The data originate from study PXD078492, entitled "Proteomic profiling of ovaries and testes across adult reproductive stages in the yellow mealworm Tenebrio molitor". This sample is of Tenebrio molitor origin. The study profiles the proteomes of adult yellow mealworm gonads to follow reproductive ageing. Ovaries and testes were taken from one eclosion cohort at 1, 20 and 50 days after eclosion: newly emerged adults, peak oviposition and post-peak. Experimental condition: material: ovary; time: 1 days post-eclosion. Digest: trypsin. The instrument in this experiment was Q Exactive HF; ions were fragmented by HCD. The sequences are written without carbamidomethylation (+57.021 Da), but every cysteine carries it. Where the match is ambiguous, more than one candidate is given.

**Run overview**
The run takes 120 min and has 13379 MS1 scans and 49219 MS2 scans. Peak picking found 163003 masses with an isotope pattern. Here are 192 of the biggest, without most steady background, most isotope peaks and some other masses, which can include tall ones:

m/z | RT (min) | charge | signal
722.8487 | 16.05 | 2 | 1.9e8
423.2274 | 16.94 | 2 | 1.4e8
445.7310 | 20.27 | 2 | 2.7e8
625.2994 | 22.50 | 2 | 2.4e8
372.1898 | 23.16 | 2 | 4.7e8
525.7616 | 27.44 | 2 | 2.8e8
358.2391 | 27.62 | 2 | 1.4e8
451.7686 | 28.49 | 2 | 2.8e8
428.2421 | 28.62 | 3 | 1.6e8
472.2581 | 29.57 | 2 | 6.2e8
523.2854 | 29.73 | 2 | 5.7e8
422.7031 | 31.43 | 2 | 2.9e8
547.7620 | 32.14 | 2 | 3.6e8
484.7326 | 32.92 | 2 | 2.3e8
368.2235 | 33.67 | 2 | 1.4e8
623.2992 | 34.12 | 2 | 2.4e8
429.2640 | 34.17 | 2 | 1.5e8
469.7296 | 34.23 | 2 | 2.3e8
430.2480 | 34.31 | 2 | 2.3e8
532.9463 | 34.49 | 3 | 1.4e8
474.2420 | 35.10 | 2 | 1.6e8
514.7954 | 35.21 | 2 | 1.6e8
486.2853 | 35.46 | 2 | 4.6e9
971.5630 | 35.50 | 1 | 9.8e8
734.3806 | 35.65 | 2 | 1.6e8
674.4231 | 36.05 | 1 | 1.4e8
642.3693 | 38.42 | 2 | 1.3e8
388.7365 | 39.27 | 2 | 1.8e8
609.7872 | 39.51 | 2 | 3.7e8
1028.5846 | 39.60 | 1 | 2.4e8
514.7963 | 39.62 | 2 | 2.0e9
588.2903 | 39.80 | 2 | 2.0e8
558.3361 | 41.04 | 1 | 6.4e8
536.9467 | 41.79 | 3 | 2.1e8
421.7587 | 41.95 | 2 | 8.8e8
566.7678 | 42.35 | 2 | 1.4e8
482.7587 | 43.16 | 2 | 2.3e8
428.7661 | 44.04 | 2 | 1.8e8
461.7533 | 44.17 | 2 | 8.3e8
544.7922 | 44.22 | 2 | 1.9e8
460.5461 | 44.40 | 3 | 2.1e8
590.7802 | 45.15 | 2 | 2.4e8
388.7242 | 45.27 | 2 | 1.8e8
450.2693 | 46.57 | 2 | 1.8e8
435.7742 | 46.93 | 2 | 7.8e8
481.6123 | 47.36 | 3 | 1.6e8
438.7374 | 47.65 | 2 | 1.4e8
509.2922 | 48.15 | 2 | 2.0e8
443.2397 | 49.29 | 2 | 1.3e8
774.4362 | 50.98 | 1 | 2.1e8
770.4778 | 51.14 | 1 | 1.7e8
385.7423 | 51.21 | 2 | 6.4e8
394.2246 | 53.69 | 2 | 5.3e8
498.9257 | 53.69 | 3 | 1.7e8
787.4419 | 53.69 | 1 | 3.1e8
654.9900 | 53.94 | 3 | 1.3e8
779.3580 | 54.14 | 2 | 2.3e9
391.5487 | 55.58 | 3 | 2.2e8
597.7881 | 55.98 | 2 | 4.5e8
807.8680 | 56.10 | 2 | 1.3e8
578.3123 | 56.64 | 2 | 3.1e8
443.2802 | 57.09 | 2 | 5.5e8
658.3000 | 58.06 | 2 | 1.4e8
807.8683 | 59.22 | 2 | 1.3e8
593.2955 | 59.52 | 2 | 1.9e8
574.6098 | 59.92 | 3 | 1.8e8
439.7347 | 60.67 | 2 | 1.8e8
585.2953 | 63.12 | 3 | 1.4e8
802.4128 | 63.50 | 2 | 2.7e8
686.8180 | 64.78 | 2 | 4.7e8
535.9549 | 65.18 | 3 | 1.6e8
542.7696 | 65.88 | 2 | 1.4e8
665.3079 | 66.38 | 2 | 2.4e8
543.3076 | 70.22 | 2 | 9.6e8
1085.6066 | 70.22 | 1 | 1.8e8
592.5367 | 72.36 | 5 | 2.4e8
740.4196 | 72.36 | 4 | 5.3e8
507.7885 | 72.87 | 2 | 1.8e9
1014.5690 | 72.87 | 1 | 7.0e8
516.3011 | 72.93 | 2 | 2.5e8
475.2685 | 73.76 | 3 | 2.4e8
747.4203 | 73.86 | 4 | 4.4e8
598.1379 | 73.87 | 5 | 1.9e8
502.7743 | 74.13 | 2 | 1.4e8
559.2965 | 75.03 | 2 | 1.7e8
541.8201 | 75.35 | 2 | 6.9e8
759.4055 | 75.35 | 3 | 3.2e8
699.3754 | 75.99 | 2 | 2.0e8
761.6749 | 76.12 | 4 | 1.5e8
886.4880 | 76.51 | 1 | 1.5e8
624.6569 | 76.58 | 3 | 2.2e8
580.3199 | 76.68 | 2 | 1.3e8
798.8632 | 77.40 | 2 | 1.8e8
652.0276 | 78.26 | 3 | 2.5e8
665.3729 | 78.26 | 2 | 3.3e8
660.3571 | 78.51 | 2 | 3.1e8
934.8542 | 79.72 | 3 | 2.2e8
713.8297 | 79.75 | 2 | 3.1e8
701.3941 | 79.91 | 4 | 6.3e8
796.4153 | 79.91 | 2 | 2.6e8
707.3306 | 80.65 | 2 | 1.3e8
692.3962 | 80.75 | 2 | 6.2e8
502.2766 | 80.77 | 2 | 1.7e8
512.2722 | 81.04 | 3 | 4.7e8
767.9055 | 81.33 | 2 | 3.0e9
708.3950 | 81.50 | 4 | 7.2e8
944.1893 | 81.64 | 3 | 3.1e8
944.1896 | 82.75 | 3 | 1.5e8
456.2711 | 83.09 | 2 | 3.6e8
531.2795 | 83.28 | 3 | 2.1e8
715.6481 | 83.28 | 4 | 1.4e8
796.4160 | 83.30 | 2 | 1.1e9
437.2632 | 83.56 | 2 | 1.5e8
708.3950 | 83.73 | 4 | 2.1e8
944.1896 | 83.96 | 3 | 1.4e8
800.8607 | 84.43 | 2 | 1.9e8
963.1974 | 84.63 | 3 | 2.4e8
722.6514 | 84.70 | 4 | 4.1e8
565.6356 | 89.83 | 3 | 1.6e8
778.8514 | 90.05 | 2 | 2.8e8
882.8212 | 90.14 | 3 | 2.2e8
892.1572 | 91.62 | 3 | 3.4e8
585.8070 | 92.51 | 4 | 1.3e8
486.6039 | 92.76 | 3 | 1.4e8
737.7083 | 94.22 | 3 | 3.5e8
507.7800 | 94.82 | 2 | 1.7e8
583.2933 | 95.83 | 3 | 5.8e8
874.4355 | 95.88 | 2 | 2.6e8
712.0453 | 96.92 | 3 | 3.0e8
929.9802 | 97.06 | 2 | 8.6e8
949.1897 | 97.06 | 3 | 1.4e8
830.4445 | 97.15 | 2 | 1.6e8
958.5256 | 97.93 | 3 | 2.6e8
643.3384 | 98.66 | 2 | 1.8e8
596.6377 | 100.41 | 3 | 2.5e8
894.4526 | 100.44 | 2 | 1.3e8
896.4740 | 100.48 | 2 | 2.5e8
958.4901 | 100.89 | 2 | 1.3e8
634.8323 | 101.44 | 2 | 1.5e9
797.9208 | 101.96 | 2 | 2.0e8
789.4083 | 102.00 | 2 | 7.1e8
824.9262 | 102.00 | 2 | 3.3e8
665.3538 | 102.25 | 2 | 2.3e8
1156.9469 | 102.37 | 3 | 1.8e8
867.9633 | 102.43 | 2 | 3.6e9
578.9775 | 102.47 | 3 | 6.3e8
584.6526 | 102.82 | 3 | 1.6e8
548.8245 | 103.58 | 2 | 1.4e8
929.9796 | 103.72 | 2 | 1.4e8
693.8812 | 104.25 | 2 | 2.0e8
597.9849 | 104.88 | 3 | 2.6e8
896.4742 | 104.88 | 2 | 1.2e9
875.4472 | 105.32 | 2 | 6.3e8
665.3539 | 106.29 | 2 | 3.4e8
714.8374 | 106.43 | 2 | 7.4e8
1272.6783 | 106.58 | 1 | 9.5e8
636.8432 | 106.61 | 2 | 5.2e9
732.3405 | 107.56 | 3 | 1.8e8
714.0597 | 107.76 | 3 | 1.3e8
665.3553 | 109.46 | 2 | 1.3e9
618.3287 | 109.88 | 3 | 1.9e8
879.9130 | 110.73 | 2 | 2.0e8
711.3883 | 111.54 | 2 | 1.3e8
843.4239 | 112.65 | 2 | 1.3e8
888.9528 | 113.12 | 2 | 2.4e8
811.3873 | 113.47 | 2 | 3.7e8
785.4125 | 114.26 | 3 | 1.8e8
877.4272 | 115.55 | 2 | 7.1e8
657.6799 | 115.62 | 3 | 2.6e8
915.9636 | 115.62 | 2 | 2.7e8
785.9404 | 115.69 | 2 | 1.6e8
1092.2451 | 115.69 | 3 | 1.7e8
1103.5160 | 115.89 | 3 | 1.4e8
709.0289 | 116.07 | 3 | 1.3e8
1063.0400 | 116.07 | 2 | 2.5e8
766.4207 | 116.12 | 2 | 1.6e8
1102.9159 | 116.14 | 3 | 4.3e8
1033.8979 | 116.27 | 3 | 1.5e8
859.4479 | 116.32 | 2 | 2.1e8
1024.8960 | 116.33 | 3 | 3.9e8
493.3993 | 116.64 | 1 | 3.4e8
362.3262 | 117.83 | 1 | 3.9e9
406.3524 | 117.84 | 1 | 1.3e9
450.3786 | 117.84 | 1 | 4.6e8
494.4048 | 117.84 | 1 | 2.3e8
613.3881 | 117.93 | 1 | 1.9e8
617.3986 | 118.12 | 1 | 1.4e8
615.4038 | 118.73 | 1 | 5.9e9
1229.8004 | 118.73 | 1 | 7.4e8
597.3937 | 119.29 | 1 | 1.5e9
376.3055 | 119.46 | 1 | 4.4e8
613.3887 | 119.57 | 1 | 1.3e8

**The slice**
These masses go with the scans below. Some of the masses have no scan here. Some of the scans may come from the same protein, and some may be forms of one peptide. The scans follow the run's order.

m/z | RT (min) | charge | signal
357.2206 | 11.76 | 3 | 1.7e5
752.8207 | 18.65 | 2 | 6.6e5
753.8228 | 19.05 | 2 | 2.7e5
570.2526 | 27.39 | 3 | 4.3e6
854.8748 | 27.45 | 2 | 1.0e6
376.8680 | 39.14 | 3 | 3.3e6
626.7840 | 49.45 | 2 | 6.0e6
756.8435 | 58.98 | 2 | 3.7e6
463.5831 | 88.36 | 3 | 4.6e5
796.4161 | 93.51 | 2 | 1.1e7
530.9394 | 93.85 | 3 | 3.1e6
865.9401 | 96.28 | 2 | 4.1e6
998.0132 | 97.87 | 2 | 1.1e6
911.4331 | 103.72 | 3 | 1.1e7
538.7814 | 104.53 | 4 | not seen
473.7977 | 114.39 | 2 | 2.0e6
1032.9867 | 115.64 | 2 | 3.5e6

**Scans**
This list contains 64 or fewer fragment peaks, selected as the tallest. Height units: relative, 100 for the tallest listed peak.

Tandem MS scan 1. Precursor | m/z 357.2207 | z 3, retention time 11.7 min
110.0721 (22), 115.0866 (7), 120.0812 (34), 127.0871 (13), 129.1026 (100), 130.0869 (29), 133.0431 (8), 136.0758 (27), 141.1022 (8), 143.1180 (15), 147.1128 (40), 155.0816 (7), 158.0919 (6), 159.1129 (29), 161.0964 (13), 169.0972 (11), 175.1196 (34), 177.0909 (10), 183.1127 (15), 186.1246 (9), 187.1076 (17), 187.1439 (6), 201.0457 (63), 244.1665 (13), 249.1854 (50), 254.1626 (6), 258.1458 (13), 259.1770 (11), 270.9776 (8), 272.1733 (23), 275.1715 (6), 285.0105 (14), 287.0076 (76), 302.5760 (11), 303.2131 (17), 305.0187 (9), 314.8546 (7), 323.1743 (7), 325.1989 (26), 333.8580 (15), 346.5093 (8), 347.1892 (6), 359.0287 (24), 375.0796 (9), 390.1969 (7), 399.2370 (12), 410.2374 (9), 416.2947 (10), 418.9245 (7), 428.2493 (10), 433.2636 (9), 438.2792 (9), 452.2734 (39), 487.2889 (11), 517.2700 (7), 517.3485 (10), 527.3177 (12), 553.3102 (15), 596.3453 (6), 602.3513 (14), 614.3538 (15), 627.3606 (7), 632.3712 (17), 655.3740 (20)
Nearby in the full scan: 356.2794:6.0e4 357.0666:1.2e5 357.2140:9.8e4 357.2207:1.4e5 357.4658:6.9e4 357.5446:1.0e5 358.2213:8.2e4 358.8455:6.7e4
Fragment assignments:
y1: 175.1196
y2: 303.2131
y3: 416.2947
y4: 517.3485
y4++: 259.1770
y5: 632.3712
b2: 254.1626
b3: 325.1989
b4: 438.2792
b5: 553.3102
y1-NH3: 158.0919
y5-H2O: 614.3538
Leading candidate: RPAIDTIKR
Conf.: confident, 99%
Protein: Rab GDP dissociation inhibitor (GEV33_008900, A0A8J6LHR8)

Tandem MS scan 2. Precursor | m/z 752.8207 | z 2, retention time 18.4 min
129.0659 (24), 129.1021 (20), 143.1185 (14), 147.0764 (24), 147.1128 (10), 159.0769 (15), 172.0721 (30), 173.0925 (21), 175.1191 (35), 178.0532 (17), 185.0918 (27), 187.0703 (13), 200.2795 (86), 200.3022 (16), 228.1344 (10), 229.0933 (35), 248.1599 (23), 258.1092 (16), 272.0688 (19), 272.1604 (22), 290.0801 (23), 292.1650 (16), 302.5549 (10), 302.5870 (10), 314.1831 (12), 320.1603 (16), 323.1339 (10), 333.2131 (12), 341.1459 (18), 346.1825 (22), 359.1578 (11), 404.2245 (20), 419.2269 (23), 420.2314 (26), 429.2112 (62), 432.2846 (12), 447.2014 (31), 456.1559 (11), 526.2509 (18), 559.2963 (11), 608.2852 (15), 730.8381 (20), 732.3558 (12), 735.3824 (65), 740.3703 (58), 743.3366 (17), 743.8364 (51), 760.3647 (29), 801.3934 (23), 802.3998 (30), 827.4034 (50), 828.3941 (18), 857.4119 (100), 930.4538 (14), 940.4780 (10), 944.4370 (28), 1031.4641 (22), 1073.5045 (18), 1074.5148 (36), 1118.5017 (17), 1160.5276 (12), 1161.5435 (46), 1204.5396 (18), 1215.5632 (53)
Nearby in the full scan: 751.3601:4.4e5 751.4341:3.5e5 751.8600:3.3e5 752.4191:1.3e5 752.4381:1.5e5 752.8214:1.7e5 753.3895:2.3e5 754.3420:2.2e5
Fragment assignments:
y1: 175.1191
y4: 404.2245
y8: 760.3647
y9: 857.4119
y9++: 429.2112
y10: 944.4370
y11: 1031.4641
y12: 1118.5017
y13: 1215.5632
y13++: 608.2852
b2: 290.0801
y8-NH3: 743.3366
b2-H2O: 272.0688
b4-H2O: 456.1559
int. PSSS: 359.1578
Leading candidate: ECPSSSPPGSDAGTR
Conf.: confident, 99%
Protein: Protein quiver (GEV33_008142, A0A8J6HHU1)

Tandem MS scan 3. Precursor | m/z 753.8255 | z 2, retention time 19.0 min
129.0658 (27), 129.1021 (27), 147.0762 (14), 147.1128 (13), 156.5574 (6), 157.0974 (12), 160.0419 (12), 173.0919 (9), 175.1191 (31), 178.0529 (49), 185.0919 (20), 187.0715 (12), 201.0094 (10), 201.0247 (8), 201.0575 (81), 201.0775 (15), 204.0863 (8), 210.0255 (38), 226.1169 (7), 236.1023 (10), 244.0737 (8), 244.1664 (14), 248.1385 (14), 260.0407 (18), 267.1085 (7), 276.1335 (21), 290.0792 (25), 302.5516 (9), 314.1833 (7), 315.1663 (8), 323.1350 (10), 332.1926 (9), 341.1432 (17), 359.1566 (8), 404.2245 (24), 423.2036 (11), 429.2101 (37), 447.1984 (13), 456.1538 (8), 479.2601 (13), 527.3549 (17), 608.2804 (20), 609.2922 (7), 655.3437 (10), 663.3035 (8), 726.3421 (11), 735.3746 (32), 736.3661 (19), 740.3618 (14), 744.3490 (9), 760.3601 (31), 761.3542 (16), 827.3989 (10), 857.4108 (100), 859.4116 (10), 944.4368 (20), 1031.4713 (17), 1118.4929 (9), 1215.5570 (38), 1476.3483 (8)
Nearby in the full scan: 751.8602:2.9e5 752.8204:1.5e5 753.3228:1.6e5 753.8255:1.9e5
Fragment assignments:
y1: 175.1191
y4: 404.2245
y7: 663.3035
y8: 760.3601
y9: 857.4108
y9++: 429.2101
y10: 944.4368
y11: 1031.4713
y12: 1118.4929
y13: 1215.5570
y13++: 608.2804
b2: 290.0792
b4-H2O: 456.1538
int. PSSS: 359.1566
Leading candidate: ECPSSSPPGSDAGTR via the M+2 peak
Conf.: confident, 99%
Protein: Protein quiver (GEV33_008142, A0A8J6HHU1)

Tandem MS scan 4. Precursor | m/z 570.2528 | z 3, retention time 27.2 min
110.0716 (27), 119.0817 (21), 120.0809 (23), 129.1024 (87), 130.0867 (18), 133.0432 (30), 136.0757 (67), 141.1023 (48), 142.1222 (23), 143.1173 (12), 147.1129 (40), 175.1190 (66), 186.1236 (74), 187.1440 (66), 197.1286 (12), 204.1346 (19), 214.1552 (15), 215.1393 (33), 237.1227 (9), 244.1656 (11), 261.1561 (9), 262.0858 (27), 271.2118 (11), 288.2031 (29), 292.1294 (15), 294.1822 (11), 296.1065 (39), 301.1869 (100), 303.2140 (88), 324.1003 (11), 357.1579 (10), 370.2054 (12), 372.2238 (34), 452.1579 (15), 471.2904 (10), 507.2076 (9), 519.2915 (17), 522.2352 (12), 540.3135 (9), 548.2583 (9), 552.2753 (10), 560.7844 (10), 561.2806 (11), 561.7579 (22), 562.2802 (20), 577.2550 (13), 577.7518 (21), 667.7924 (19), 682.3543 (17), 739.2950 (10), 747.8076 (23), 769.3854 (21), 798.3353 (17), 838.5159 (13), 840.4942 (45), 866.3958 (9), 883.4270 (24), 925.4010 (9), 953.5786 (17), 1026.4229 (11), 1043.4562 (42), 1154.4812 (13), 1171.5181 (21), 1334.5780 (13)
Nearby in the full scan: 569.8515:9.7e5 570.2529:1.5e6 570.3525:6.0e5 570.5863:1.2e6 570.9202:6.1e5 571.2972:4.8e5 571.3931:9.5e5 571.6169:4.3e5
Fragment assignments:
y1: 175.1190
y2: 303.2140
y4: 519.2915
y5: 682.3543
y6: 769.3854
y7: 883.4270
y8: 1043.4562
y8++: 522.2352
y9: 1171.5181
y10: 1334.5780
y10++: 667.7924
y11++: 747.8076
y12++: 798.3353
b2: 215.1393
y7-NH3: 866.3958
y8-NH3: 1026.4229
y9-NH3: 1154.4812
y9-H2O++: 577.2550
y9-NH3++: 577.7518
y11-NH3++: 739.2950
b2-H2O: 197.1286
b3-H2O: 357.1579
a2: 187.1440
int. TC: 262.0858
int. YQ: 292.1294
int. CY-CO: 296.1065
int. CY: 324.1003
int. CYQ: 452.1579
C(cam) immonium: 133.0432
Y immonium: 136.0757
Leading candidate: ITCYQCNSYTDKR
Conf.: confident, 99%
Protein: Protein quiver (GEV33_008142, A0A8J6HHU1)

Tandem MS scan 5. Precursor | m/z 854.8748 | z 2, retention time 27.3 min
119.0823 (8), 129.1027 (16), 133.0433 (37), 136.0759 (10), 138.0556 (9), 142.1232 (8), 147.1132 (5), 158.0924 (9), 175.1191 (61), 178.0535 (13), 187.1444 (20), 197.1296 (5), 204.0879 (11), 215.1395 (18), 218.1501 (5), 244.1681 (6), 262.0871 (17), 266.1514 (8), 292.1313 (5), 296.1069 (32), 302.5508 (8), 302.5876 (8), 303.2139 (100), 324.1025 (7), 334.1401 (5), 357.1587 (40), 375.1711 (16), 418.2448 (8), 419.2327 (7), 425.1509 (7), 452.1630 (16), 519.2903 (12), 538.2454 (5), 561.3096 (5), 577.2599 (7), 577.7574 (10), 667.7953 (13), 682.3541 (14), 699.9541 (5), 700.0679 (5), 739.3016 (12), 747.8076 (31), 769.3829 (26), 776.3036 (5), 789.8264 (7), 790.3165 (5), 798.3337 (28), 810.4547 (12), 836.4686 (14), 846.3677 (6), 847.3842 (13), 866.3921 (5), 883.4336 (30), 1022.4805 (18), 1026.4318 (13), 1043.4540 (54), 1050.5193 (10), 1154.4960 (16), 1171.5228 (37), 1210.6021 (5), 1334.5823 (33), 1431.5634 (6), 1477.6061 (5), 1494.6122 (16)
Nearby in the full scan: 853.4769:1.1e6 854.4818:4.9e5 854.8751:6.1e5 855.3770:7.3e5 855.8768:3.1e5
The same neutral mass as scan 4, in a different charge state and at about the same time. The peaks in common include that scan's y6, y7, y8, y9, y10, y10++, y11++ and y12++.
Fragment assignments:
y1: 175.1191
y2: 303.2139
y3: 418.2448
y4: 519.2903
y5: 682.3541
y6: 769.3829
y7: 883.4336
y8: 1043.4540
y9: 1171.5228
y10: 1334.5823
y10++: 667.7953
y11: 1494.6122
y11++: 747.8076
y12++: 798.3337
b2: 215.1395
b3: 375.1711
y1-NH3: 158.0924
y8-NH3: 1026.4318
y9-NH3: 1154.4960
y9-H2O++: 577.2599
y11-NH3++: 739.3016
y12-NH3++: 789.8264
b2-H2O: 197.1296
b3-H2O: 357.1587
a2: 187.1444
precursor-NH3++: 846.3677
int. TC: 262.0871
int. YQ: 292.1313
int. CY-CO: 296.1069
int. CY: 324.1025
int. TCY: 425.1509
int. CYQ: 452.1630
C(cam) immonium: 133.0433
Y immonium: 136.0759
y9-H2O++ 13C: 577.7574
Leading candidate: ITCYQCNSYTDKR
Conf.: confident, 99%
Protein: Protein quiver (GEV33_008142, A0A8J6HHU1)

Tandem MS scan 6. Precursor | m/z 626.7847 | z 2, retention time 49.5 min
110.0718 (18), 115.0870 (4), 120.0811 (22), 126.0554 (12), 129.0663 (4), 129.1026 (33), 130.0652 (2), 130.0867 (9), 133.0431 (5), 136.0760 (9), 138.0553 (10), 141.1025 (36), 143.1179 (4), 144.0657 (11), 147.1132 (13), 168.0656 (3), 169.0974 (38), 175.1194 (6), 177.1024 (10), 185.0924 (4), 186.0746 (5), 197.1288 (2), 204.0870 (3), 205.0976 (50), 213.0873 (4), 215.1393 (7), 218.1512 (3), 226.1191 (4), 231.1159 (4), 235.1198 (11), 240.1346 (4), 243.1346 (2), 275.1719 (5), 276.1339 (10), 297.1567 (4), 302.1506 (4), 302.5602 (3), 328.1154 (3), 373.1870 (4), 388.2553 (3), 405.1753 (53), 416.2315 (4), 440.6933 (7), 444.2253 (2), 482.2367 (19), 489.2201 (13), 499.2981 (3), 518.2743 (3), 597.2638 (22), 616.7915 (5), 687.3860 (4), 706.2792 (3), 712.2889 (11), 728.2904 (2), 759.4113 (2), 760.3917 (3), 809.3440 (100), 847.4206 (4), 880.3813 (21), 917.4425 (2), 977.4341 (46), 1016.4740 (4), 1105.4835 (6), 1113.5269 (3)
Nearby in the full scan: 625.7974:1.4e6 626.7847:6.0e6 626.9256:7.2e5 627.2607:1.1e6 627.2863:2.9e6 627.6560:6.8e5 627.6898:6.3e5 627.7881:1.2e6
Fragment assignments:
y1: 175.1194
y4: 482.2367
y5: 597.2638
y6: 712.2889
y7: 809.3440
y7++: 405.1753
y8: 880.3813
y8++: 440.6933
y9: 977.4341
y9++: 489.2201
y11: 1105.4835
b2: 205.0976
b3: 276.1339
b4: 373.1870
b5: 444.2253
a2: 177.1024
a5: 416.2315
int. GA: 129.0663
int. AP-CO: 141.1025
int. AP: 169.0974
int. PD-CO: 185.0924
int. PD: 213.0873
int. GAP: 226.1191
int. APA: 240.1346
int. GAPA: 297.1567
int. PDD: 328.1154
F immonium: 120.0811
Y immonium: 136.0760
Leading candidate: FGAPAPDDSYGR
Conf.: confident, 99%
Protein: Rab GDP dissociation inhibitor (GEV33_008900, A0A8J6LHR8)

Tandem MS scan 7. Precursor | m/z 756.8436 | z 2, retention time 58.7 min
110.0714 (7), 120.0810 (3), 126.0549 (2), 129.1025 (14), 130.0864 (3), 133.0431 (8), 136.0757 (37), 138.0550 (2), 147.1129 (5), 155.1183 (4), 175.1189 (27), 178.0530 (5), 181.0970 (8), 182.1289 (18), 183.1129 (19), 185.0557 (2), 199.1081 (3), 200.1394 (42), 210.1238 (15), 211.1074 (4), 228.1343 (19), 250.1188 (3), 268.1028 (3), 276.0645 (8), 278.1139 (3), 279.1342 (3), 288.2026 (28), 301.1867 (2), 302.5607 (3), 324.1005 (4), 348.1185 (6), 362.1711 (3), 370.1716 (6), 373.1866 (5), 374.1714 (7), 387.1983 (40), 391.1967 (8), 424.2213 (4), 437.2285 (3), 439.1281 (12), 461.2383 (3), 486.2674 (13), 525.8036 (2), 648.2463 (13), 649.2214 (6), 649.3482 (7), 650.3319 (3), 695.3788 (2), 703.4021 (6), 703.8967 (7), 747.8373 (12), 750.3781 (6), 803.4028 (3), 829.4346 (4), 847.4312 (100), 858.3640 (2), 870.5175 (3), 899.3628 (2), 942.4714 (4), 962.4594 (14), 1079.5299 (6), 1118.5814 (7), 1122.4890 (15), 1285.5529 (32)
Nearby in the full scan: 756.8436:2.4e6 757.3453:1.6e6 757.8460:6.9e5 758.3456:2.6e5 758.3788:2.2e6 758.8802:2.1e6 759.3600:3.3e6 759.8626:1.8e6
Fragment assignments:
y1: 175.1189
y3: 387.1983
y4: 486.2674
y6: 750.3781
y7: 847.4312
y7++: 424.2213
y8: 962.4594
y9: 1122.4890
y10: 1285.5529
b2: 228.1343
b3: 391.1967
y3-NH3: 370.1716
b2-H2O: 210.1238
b2-NH3: 211.1074
b3-H2O: 373.1866
b3-NH3: 374.1714
b5-H2O: 648.2463
a2: 200.1394
precursor-H2O++: 747.8373
int. PT-H2O: 181.0970
int. PT: 199.1081
int. CD: 276.0645
int. YC: 324.1005
int. PTY: 362.1711
int. YCD: 439.1281
int. PTYV: 461.2383
C(cam) immonium: 133.0431
Y immonium: 136.0757
Leading candidate: QVYCDPTYVPDR
Conf.: confident, 99%
Protein: Rab GDP dissociation inhibitor (GEV33_008900, A0A8J6LHR8)

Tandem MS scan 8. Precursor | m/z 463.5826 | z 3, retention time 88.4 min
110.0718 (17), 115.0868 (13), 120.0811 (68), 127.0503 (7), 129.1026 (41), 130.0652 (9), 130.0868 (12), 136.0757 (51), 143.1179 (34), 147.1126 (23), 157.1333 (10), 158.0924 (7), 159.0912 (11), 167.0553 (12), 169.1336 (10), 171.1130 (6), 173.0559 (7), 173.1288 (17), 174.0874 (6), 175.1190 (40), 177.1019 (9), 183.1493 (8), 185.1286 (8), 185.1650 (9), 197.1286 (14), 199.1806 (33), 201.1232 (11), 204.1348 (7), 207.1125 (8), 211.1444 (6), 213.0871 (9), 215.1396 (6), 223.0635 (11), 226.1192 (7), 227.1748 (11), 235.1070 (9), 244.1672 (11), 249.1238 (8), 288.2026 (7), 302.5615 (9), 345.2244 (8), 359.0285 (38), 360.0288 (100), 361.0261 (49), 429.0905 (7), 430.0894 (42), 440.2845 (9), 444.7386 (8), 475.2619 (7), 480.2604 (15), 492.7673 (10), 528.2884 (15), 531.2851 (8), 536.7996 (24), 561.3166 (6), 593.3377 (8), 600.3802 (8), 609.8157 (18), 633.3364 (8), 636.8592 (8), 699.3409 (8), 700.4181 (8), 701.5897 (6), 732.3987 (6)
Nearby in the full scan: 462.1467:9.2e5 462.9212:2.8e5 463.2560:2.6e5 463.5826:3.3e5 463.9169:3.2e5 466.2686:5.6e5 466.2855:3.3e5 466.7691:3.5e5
Fragment assignments:
y1: 175.1190
y7++: 492.7673
y8++: 528.2884
y9++: 609.8157
b2: 171.1130
y1-NH3: 158.0924
a2: 143.1179
F immonium: 120.0811
Y immonium: 136.0757
Leading candidate: GIYALYETFRR
Conf.: leaning, 65%
Protein: Uncharacterized protein (GEV33_013868, A0A8J6H7S7), if the peptide is right

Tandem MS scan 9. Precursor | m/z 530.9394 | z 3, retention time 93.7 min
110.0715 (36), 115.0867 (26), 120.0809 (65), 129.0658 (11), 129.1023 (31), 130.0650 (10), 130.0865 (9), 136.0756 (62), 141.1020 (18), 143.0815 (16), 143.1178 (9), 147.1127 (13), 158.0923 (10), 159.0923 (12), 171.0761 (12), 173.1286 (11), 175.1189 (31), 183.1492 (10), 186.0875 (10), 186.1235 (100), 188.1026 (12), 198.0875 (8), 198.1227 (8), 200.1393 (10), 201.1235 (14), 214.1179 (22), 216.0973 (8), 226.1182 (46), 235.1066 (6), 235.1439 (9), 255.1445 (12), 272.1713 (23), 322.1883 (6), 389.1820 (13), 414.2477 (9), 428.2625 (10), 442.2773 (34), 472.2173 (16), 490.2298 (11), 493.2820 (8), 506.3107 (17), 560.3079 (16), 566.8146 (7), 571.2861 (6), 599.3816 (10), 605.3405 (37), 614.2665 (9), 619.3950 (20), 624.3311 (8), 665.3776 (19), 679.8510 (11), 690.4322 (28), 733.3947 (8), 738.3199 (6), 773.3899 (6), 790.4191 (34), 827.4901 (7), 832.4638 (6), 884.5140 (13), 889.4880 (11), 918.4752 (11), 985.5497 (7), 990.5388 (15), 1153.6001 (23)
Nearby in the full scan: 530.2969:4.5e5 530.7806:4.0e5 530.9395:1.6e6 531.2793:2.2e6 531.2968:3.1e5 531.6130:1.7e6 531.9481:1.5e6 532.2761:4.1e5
Fragment assignments:
y1: 175.1189
y2: 322.1883
y4: 506.3107
y5: 619.3950
y6: 690.4322
y7: 827.4901
y7++: 414.2477
y8: 884.5140
y9: 985.5497
y9++: 493.2820
y10++: 566.8146
y11++: 624.3311
b2: 216.0973
y1-NH3: 158.0923
y12-NH3++: 679.8510
b2-H2O: 198.0875
a2: 188.1026
H immonium: 110.0715
F immonium: 120.0809
Leading candidate: NTQDFTGHALALFR
Conf.: confident, 99%
Protein: Rab GDP dissociation inhibitor (GEV33_008900, A0A8J6LHR8)

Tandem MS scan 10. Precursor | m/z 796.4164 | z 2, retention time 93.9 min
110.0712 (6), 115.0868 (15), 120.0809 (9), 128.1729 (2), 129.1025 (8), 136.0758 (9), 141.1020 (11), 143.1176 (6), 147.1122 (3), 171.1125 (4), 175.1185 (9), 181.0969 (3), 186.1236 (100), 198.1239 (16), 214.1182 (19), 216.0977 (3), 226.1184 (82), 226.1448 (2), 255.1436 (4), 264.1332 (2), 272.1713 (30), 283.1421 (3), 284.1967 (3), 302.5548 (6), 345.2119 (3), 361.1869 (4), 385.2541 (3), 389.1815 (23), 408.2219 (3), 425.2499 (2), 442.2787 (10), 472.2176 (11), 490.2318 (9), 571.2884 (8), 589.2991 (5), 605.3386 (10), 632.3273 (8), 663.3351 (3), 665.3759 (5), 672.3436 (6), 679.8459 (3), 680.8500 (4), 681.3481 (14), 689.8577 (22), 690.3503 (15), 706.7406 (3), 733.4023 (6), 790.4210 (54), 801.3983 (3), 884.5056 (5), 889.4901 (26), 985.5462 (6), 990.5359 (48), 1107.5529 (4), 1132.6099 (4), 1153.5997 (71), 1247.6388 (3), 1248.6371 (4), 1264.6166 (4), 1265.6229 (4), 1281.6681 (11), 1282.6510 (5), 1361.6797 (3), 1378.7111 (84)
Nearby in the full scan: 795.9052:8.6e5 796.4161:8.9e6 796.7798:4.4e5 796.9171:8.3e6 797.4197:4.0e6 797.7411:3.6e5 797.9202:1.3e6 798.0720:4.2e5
Fragment assignments:
y1: 175.1185
y2: 272.1713
y10: 1132.6099
b2: 216.0977
y2-NH3: 255.1436
F immonium: 120.0809
Leading candidate: QSSRFERGSGARPR via the M+1 peak
Conf.: leaning, 80%

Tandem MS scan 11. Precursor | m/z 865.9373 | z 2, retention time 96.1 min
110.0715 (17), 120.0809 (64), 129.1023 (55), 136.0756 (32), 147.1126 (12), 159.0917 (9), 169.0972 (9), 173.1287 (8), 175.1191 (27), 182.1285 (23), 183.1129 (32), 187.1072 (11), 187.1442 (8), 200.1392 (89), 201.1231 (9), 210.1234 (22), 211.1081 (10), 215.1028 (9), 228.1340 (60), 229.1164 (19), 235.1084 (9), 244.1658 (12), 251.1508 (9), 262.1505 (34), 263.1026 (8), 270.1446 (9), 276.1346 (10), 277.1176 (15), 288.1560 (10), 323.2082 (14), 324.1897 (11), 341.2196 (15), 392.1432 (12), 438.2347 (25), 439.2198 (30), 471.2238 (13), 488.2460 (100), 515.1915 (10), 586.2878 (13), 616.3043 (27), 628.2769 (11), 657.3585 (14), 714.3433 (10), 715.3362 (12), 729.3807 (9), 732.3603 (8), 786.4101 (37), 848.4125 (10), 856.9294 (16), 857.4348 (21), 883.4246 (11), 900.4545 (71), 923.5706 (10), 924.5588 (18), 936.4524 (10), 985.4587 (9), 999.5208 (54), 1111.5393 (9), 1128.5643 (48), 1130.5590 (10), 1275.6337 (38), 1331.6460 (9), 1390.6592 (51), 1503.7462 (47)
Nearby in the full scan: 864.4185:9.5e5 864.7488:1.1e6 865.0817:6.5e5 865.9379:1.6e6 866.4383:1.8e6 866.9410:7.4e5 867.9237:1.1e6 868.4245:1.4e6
Fragment assignments:
y1: 175.1191
y2: 262.1505
y4: 488.2460
y5: 616.3043
y7: 786.4101
y8: 900.4545
y9: 999.5208
y10: 1128.5643
y11: 1275.6337
y12: 1390.6592
y13: 1503.7462
b2: 228.1340
b3: 341.2196
b6: 732.3603
y4-NH3: 471.2238
y8-NH3: 883.4246
y10-NH3: 1111.5393
b2-H2O: 210.1234
b2-NH3: 211.1081
b3-H2O: 323.2082
b3-NH3: 324.1897
b4-H2O: 438.2347
b4-NH3: 439.2198
b5-NH3: 586.2878
b6-H2O: 714.3433
b6-NH3: 715.3362
b9-NH3: 985.4587
a2: 200.1392
precursor-H2O++: 856.9294
int. ID-CO: 201.1231
int. ID: 229.1164
int. DF-CO: 235.1084
int. DF: 263.1026
int. FE: 277.1176
int. DFE: 392.1432
F immonium: 120.0809
precursor-H2O++ 13C: 857.4348
Leading candidate: QVIDFEVNGLQPESR
Conf.: confident, 99%
Protein: Protein quiver (GEV33_008142, A0A8J6HHU1)

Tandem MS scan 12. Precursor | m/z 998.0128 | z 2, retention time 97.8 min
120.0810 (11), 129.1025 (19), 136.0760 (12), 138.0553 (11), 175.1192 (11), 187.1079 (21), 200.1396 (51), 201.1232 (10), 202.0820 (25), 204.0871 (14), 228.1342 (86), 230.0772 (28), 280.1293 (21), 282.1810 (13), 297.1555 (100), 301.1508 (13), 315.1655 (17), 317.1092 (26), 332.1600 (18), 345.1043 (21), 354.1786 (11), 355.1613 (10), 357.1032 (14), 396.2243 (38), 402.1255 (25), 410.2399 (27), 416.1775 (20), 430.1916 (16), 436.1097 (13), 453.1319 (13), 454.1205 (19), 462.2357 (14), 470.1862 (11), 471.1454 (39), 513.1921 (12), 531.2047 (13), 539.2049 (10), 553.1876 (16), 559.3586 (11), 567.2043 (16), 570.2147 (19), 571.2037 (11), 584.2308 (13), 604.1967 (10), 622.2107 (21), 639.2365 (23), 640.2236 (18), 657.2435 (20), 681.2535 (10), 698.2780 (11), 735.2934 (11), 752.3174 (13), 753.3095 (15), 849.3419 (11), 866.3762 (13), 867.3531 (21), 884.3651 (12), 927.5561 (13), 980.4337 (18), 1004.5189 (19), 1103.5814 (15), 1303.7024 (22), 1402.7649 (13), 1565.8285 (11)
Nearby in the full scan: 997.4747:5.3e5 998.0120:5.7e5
Fragment assignments:
y9: 1004.5189
y10: 1103.5814
y12: 1303.7024
y13: 1402.7649
y14: 1565.8285
b2: 202.0820
b3: 317.1092
b4: 430.1916
y1-H2O: 129.1025
y2-H2O: 200.1396
y2-NH3: 201.1232
Y immonium: 136.0760
Leading candidate: NSDIYVSLVSYTHQVAAK
Conf.: fairly confident, 90%
Protein: Rab GDP dissociation inhibitor (GEV33_008900, A0A8J6LHR8)

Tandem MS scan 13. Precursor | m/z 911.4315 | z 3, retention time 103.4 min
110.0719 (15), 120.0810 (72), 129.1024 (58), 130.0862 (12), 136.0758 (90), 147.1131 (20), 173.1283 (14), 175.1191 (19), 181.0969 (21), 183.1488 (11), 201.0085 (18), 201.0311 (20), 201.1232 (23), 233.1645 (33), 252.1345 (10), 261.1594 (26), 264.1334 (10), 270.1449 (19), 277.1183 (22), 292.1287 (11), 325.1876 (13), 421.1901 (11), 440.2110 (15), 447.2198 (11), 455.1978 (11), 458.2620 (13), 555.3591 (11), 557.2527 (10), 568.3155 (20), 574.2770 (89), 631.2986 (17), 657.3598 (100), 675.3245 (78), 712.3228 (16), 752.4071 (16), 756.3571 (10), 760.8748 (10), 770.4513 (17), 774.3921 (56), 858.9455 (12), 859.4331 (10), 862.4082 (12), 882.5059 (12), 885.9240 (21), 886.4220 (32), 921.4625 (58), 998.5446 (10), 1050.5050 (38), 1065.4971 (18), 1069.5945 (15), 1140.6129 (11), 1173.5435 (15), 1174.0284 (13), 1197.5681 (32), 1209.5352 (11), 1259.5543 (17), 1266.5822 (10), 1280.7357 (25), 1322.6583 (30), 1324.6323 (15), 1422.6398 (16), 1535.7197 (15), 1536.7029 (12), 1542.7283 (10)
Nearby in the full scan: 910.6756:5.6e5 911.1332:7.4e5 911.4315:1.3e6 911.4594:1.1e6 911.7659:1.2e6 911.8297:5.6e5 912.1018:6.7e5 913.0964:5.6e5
Fragment assignments: none
Leading candidate: none found

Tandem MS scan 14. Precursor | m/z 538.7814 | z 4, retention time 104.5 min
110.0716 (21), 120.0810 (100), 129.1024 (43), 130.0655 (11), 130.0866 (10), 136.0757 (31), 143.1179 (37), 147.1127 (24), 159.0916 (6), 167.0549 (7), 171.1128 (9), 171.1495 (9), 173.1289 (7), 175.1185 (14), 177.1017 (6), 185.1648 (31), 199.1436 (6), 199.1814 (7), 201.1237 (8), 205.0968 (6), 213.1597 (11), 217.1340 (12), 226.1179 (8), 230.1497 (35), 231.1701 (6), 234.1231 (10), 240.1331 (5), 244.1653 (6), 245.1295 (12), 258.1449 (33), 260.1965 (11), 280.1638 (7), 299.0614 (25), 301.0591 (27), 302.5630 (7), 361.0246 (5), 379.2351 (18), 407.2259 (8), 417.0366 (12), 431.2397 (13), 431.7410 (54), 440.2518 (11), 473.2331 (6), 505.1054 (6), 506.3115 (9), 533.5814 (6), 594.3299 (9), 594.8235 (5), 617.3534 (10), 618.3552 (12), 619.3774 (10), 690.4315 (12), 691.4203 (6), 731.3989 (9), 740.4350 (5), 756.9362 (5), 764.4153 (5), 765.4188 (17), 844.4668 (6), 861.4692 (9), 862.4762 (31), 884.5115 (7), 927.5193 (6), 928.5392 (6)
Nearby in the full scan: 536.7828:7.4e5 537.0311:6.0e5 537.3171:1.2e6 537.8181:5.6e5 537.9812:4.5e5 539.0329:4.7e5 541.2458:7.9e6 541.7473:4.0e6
Fragment assignments:
y1: 175.1185
y4: 506.3115
y6: 690.4315
y8: 884.5115
b2: 205.0968
a2: 177.1017
H immonium: 110.0716
F immonium: 120.0810
Leading candidate: FGLDKNTQDFTGHALALFR via the M+1 peak
Conf.: tentative, 60%
Protein: Rab GDP dissociation inhibitor (GEV33_008900, A0A8J6LHR8), if the peptide is right

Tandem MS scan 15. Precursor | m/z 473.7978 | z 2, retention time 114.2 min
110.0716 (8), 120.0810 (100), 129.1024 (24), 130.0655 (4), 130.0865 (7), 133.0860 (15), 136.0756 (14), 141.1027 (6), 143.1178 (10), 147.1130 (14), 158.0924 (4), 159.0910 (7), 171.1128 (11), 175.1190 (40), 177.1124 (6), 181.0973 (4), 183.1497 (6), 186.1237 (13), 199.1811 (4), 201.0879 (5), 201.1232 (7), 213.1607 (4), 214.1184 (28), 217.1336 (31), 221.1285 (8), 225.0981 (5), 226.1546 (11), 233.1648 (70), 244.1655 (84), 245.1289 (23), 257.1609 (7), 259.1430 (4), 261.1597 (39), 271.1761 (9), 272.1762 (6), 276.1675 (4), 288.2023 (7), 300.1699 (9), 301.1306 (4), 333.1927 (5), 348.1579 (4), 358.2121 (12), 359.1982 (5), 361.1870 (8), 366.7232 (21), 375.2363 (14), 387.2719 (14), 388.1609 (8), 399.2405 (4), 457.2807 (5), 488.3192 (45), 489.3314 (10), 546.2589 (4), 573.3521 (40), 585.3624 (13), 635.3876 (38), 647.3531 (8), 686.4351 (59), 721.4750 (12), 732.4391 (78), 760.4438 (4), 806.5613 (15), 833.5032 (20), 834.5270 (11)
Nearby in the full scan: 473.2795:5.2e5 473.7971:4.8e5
Fragment assignments:
y1: 175.1190
y2: 288.2023
y3: 387.2719
y4: 573.3521
y5: 686.4351
y6: 833.5032
b2: 261.1597
y1-NH3: 158.0924
y2-NH3: 271.1761
a2: 233.1648
int. LWV: 399.2405
F immonium: 120.0810
W immonium: 159.0910
Leading candidate: LFLWVLR
Conf.: confident, 99%
Protein: GDP-L-fucose synthase (GEV33_000035, A0A8J6LLA7)

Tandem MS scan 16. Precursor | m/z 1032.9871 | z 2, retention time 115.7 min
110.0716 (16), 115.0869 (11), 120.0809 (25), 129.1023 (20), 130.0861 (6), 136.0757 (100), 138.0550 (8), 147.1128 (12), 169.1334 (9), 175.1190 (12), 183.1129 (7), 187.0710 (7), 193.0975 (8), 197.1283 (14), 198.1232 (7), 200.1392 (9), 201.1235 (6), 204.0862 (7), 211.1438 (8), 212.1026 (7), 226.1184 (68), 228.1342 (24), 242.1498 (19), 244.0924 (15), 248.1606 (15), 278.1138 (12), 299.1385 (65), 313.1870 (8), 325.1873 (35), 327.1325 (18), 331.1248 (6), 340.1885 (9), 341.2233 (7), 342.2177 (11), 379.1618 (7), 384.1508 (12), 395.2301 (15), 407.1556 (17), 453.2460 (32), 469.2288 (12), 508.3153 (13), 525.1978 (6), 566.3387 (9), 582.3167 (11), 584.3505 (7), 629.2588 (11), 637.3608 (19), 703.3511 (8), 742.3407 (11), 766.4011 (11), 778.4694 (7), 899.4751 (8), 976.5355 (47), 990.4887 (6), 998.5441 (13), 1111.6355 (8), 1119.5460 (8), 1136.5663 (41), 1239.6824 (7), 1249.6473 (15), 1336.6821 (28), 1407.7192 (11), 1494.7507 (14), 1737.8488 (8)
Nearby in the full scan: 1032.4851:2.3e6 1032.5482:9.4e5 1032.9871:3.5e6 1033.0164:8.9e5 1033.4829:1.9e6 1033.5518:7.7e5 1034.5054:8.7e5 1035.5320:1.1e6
Fragment assignments:
y1: 147.1128
y2: 248.1606
y3: 395.2301
y4: 508.3153
y5: 637.3608
y6: 766.4011
y8: 976.5355
y9: 1136.5663
y10: 1249.6473
y11: 1336.6821
y12: 1407.7192
y13: 1494.7507
y16: 1737.8488
b2: 327.1325
b3: 384.1508
y1-H2O: 129.1023
y1-NH3: 130.0861
y9-NH3: 1119.5460
a2: 299.1385
int. SI-H2O: 183.1129
int. GE: 187.0710
int. SI: 201.1235
int. PL: 211.1438
int. GGE: 244.0924
int. YGG: 278.1138
int. GGES: 331.1248
int. PLE: 340.1885
int. YGGE: 407.1556
int. PLEE: 469.2288
int. PLEEL: 582.3167
F immonium: 120.0809
Y immonium: 136.0757
Leading candidate: YYGGESASICPLEELFTK via the M+1 peak
Conf.: confident, 99%
Protein: Rab GDP dissociation inhibitor (GEV33_008900, A0A8J6LHR8)

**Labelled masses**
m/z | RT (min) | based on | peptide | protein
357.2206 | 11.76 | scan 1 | RPAIDTIKR | Rab GDP dissociation inhibitor (A0A8J6LHR8)
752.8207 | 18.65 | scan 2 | ECPSSSPPGSDAGTR | Protein quiver (A0A8J6HHU1)
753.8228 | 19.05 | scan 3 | ECPSSSPPGSDAGTR via the M+2 peak | Protein quiver (A0A8J6HHU1)
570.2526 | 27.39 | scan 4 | ITCYQCNSYTDKR | Protein quiver (A0A8J6HHU1)
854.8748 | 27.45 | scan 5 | ITCYQCNSYTDKR | Protein quiver (A0A8J6HHU1)
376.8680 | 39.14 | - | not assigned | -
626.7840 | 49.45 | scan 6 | FGAPAPDDSYGR | Rab GDP dissociation inhibitor (A0A8J6LHR8)
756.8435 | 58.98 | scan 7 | QVYCDPTYVPDR | Rab GDP dissociation inhibitor (A0A8J6LHR8)
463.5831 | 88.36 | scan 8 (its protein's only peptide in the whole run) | GIYALYETFRR (uncertain) | Uncharacterized protein (A0A8J6H7S7), if the peptide is right (rests on one peptide)
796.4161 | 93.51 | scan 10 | QSSRFERGSGARPR via the M+1 peak (uncertain) | -
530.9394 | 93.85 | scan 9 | NTQDFTGHALALFR | Rab GDP dissociation inhibitor (A0A8J6LHR8)
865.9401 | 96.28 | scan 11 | QVIDFEVNGLQPESR | Protein quiver (A0A8J6HHU1)
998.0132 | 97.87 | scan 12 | NSDIYVSLVSYTHQVAAK | Rab GDP dissociation inhibitor (A0A8J6LHR8)
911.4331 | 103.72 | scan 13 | not assigned | -
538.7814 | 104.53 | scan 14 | FGLDKNTQDFTGHALALFR via the M+1 peak (uncertain) | Rab GDP dissociation inhibitor (A0A8J6LHR8), if the peptide is right
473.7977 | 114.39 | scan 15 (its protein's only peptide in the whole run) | LFLWVLR | GDP-L-fucose synthase (A0A8J6LLA7) (rests on one peptide)
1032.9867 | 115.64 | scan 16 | YYGGESASICPLEELFTK via the M+1 peak | Rab GDP dissociation inhibitor (A0A8J6LHR8)

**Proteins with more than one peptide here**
- Scans 1, 6, 7, 9, 12 and 16: 6 peptides of Rab GDP dissociation inhibitor (GEV33_008900, A0A8J6LHR8). These scans cover residues 38-67, 179-192, 199-207, 279-290 and 329-346 of its 443 residues. Scan 14 may belong here too.
- Scans 2, 3, 4, 5 and 11: 3 peptides of Protein quiver (GEV33_008142, A0A8J6HHU1). These scans cover residues 5-17, 33-47 and 56-70 of its 788 residues.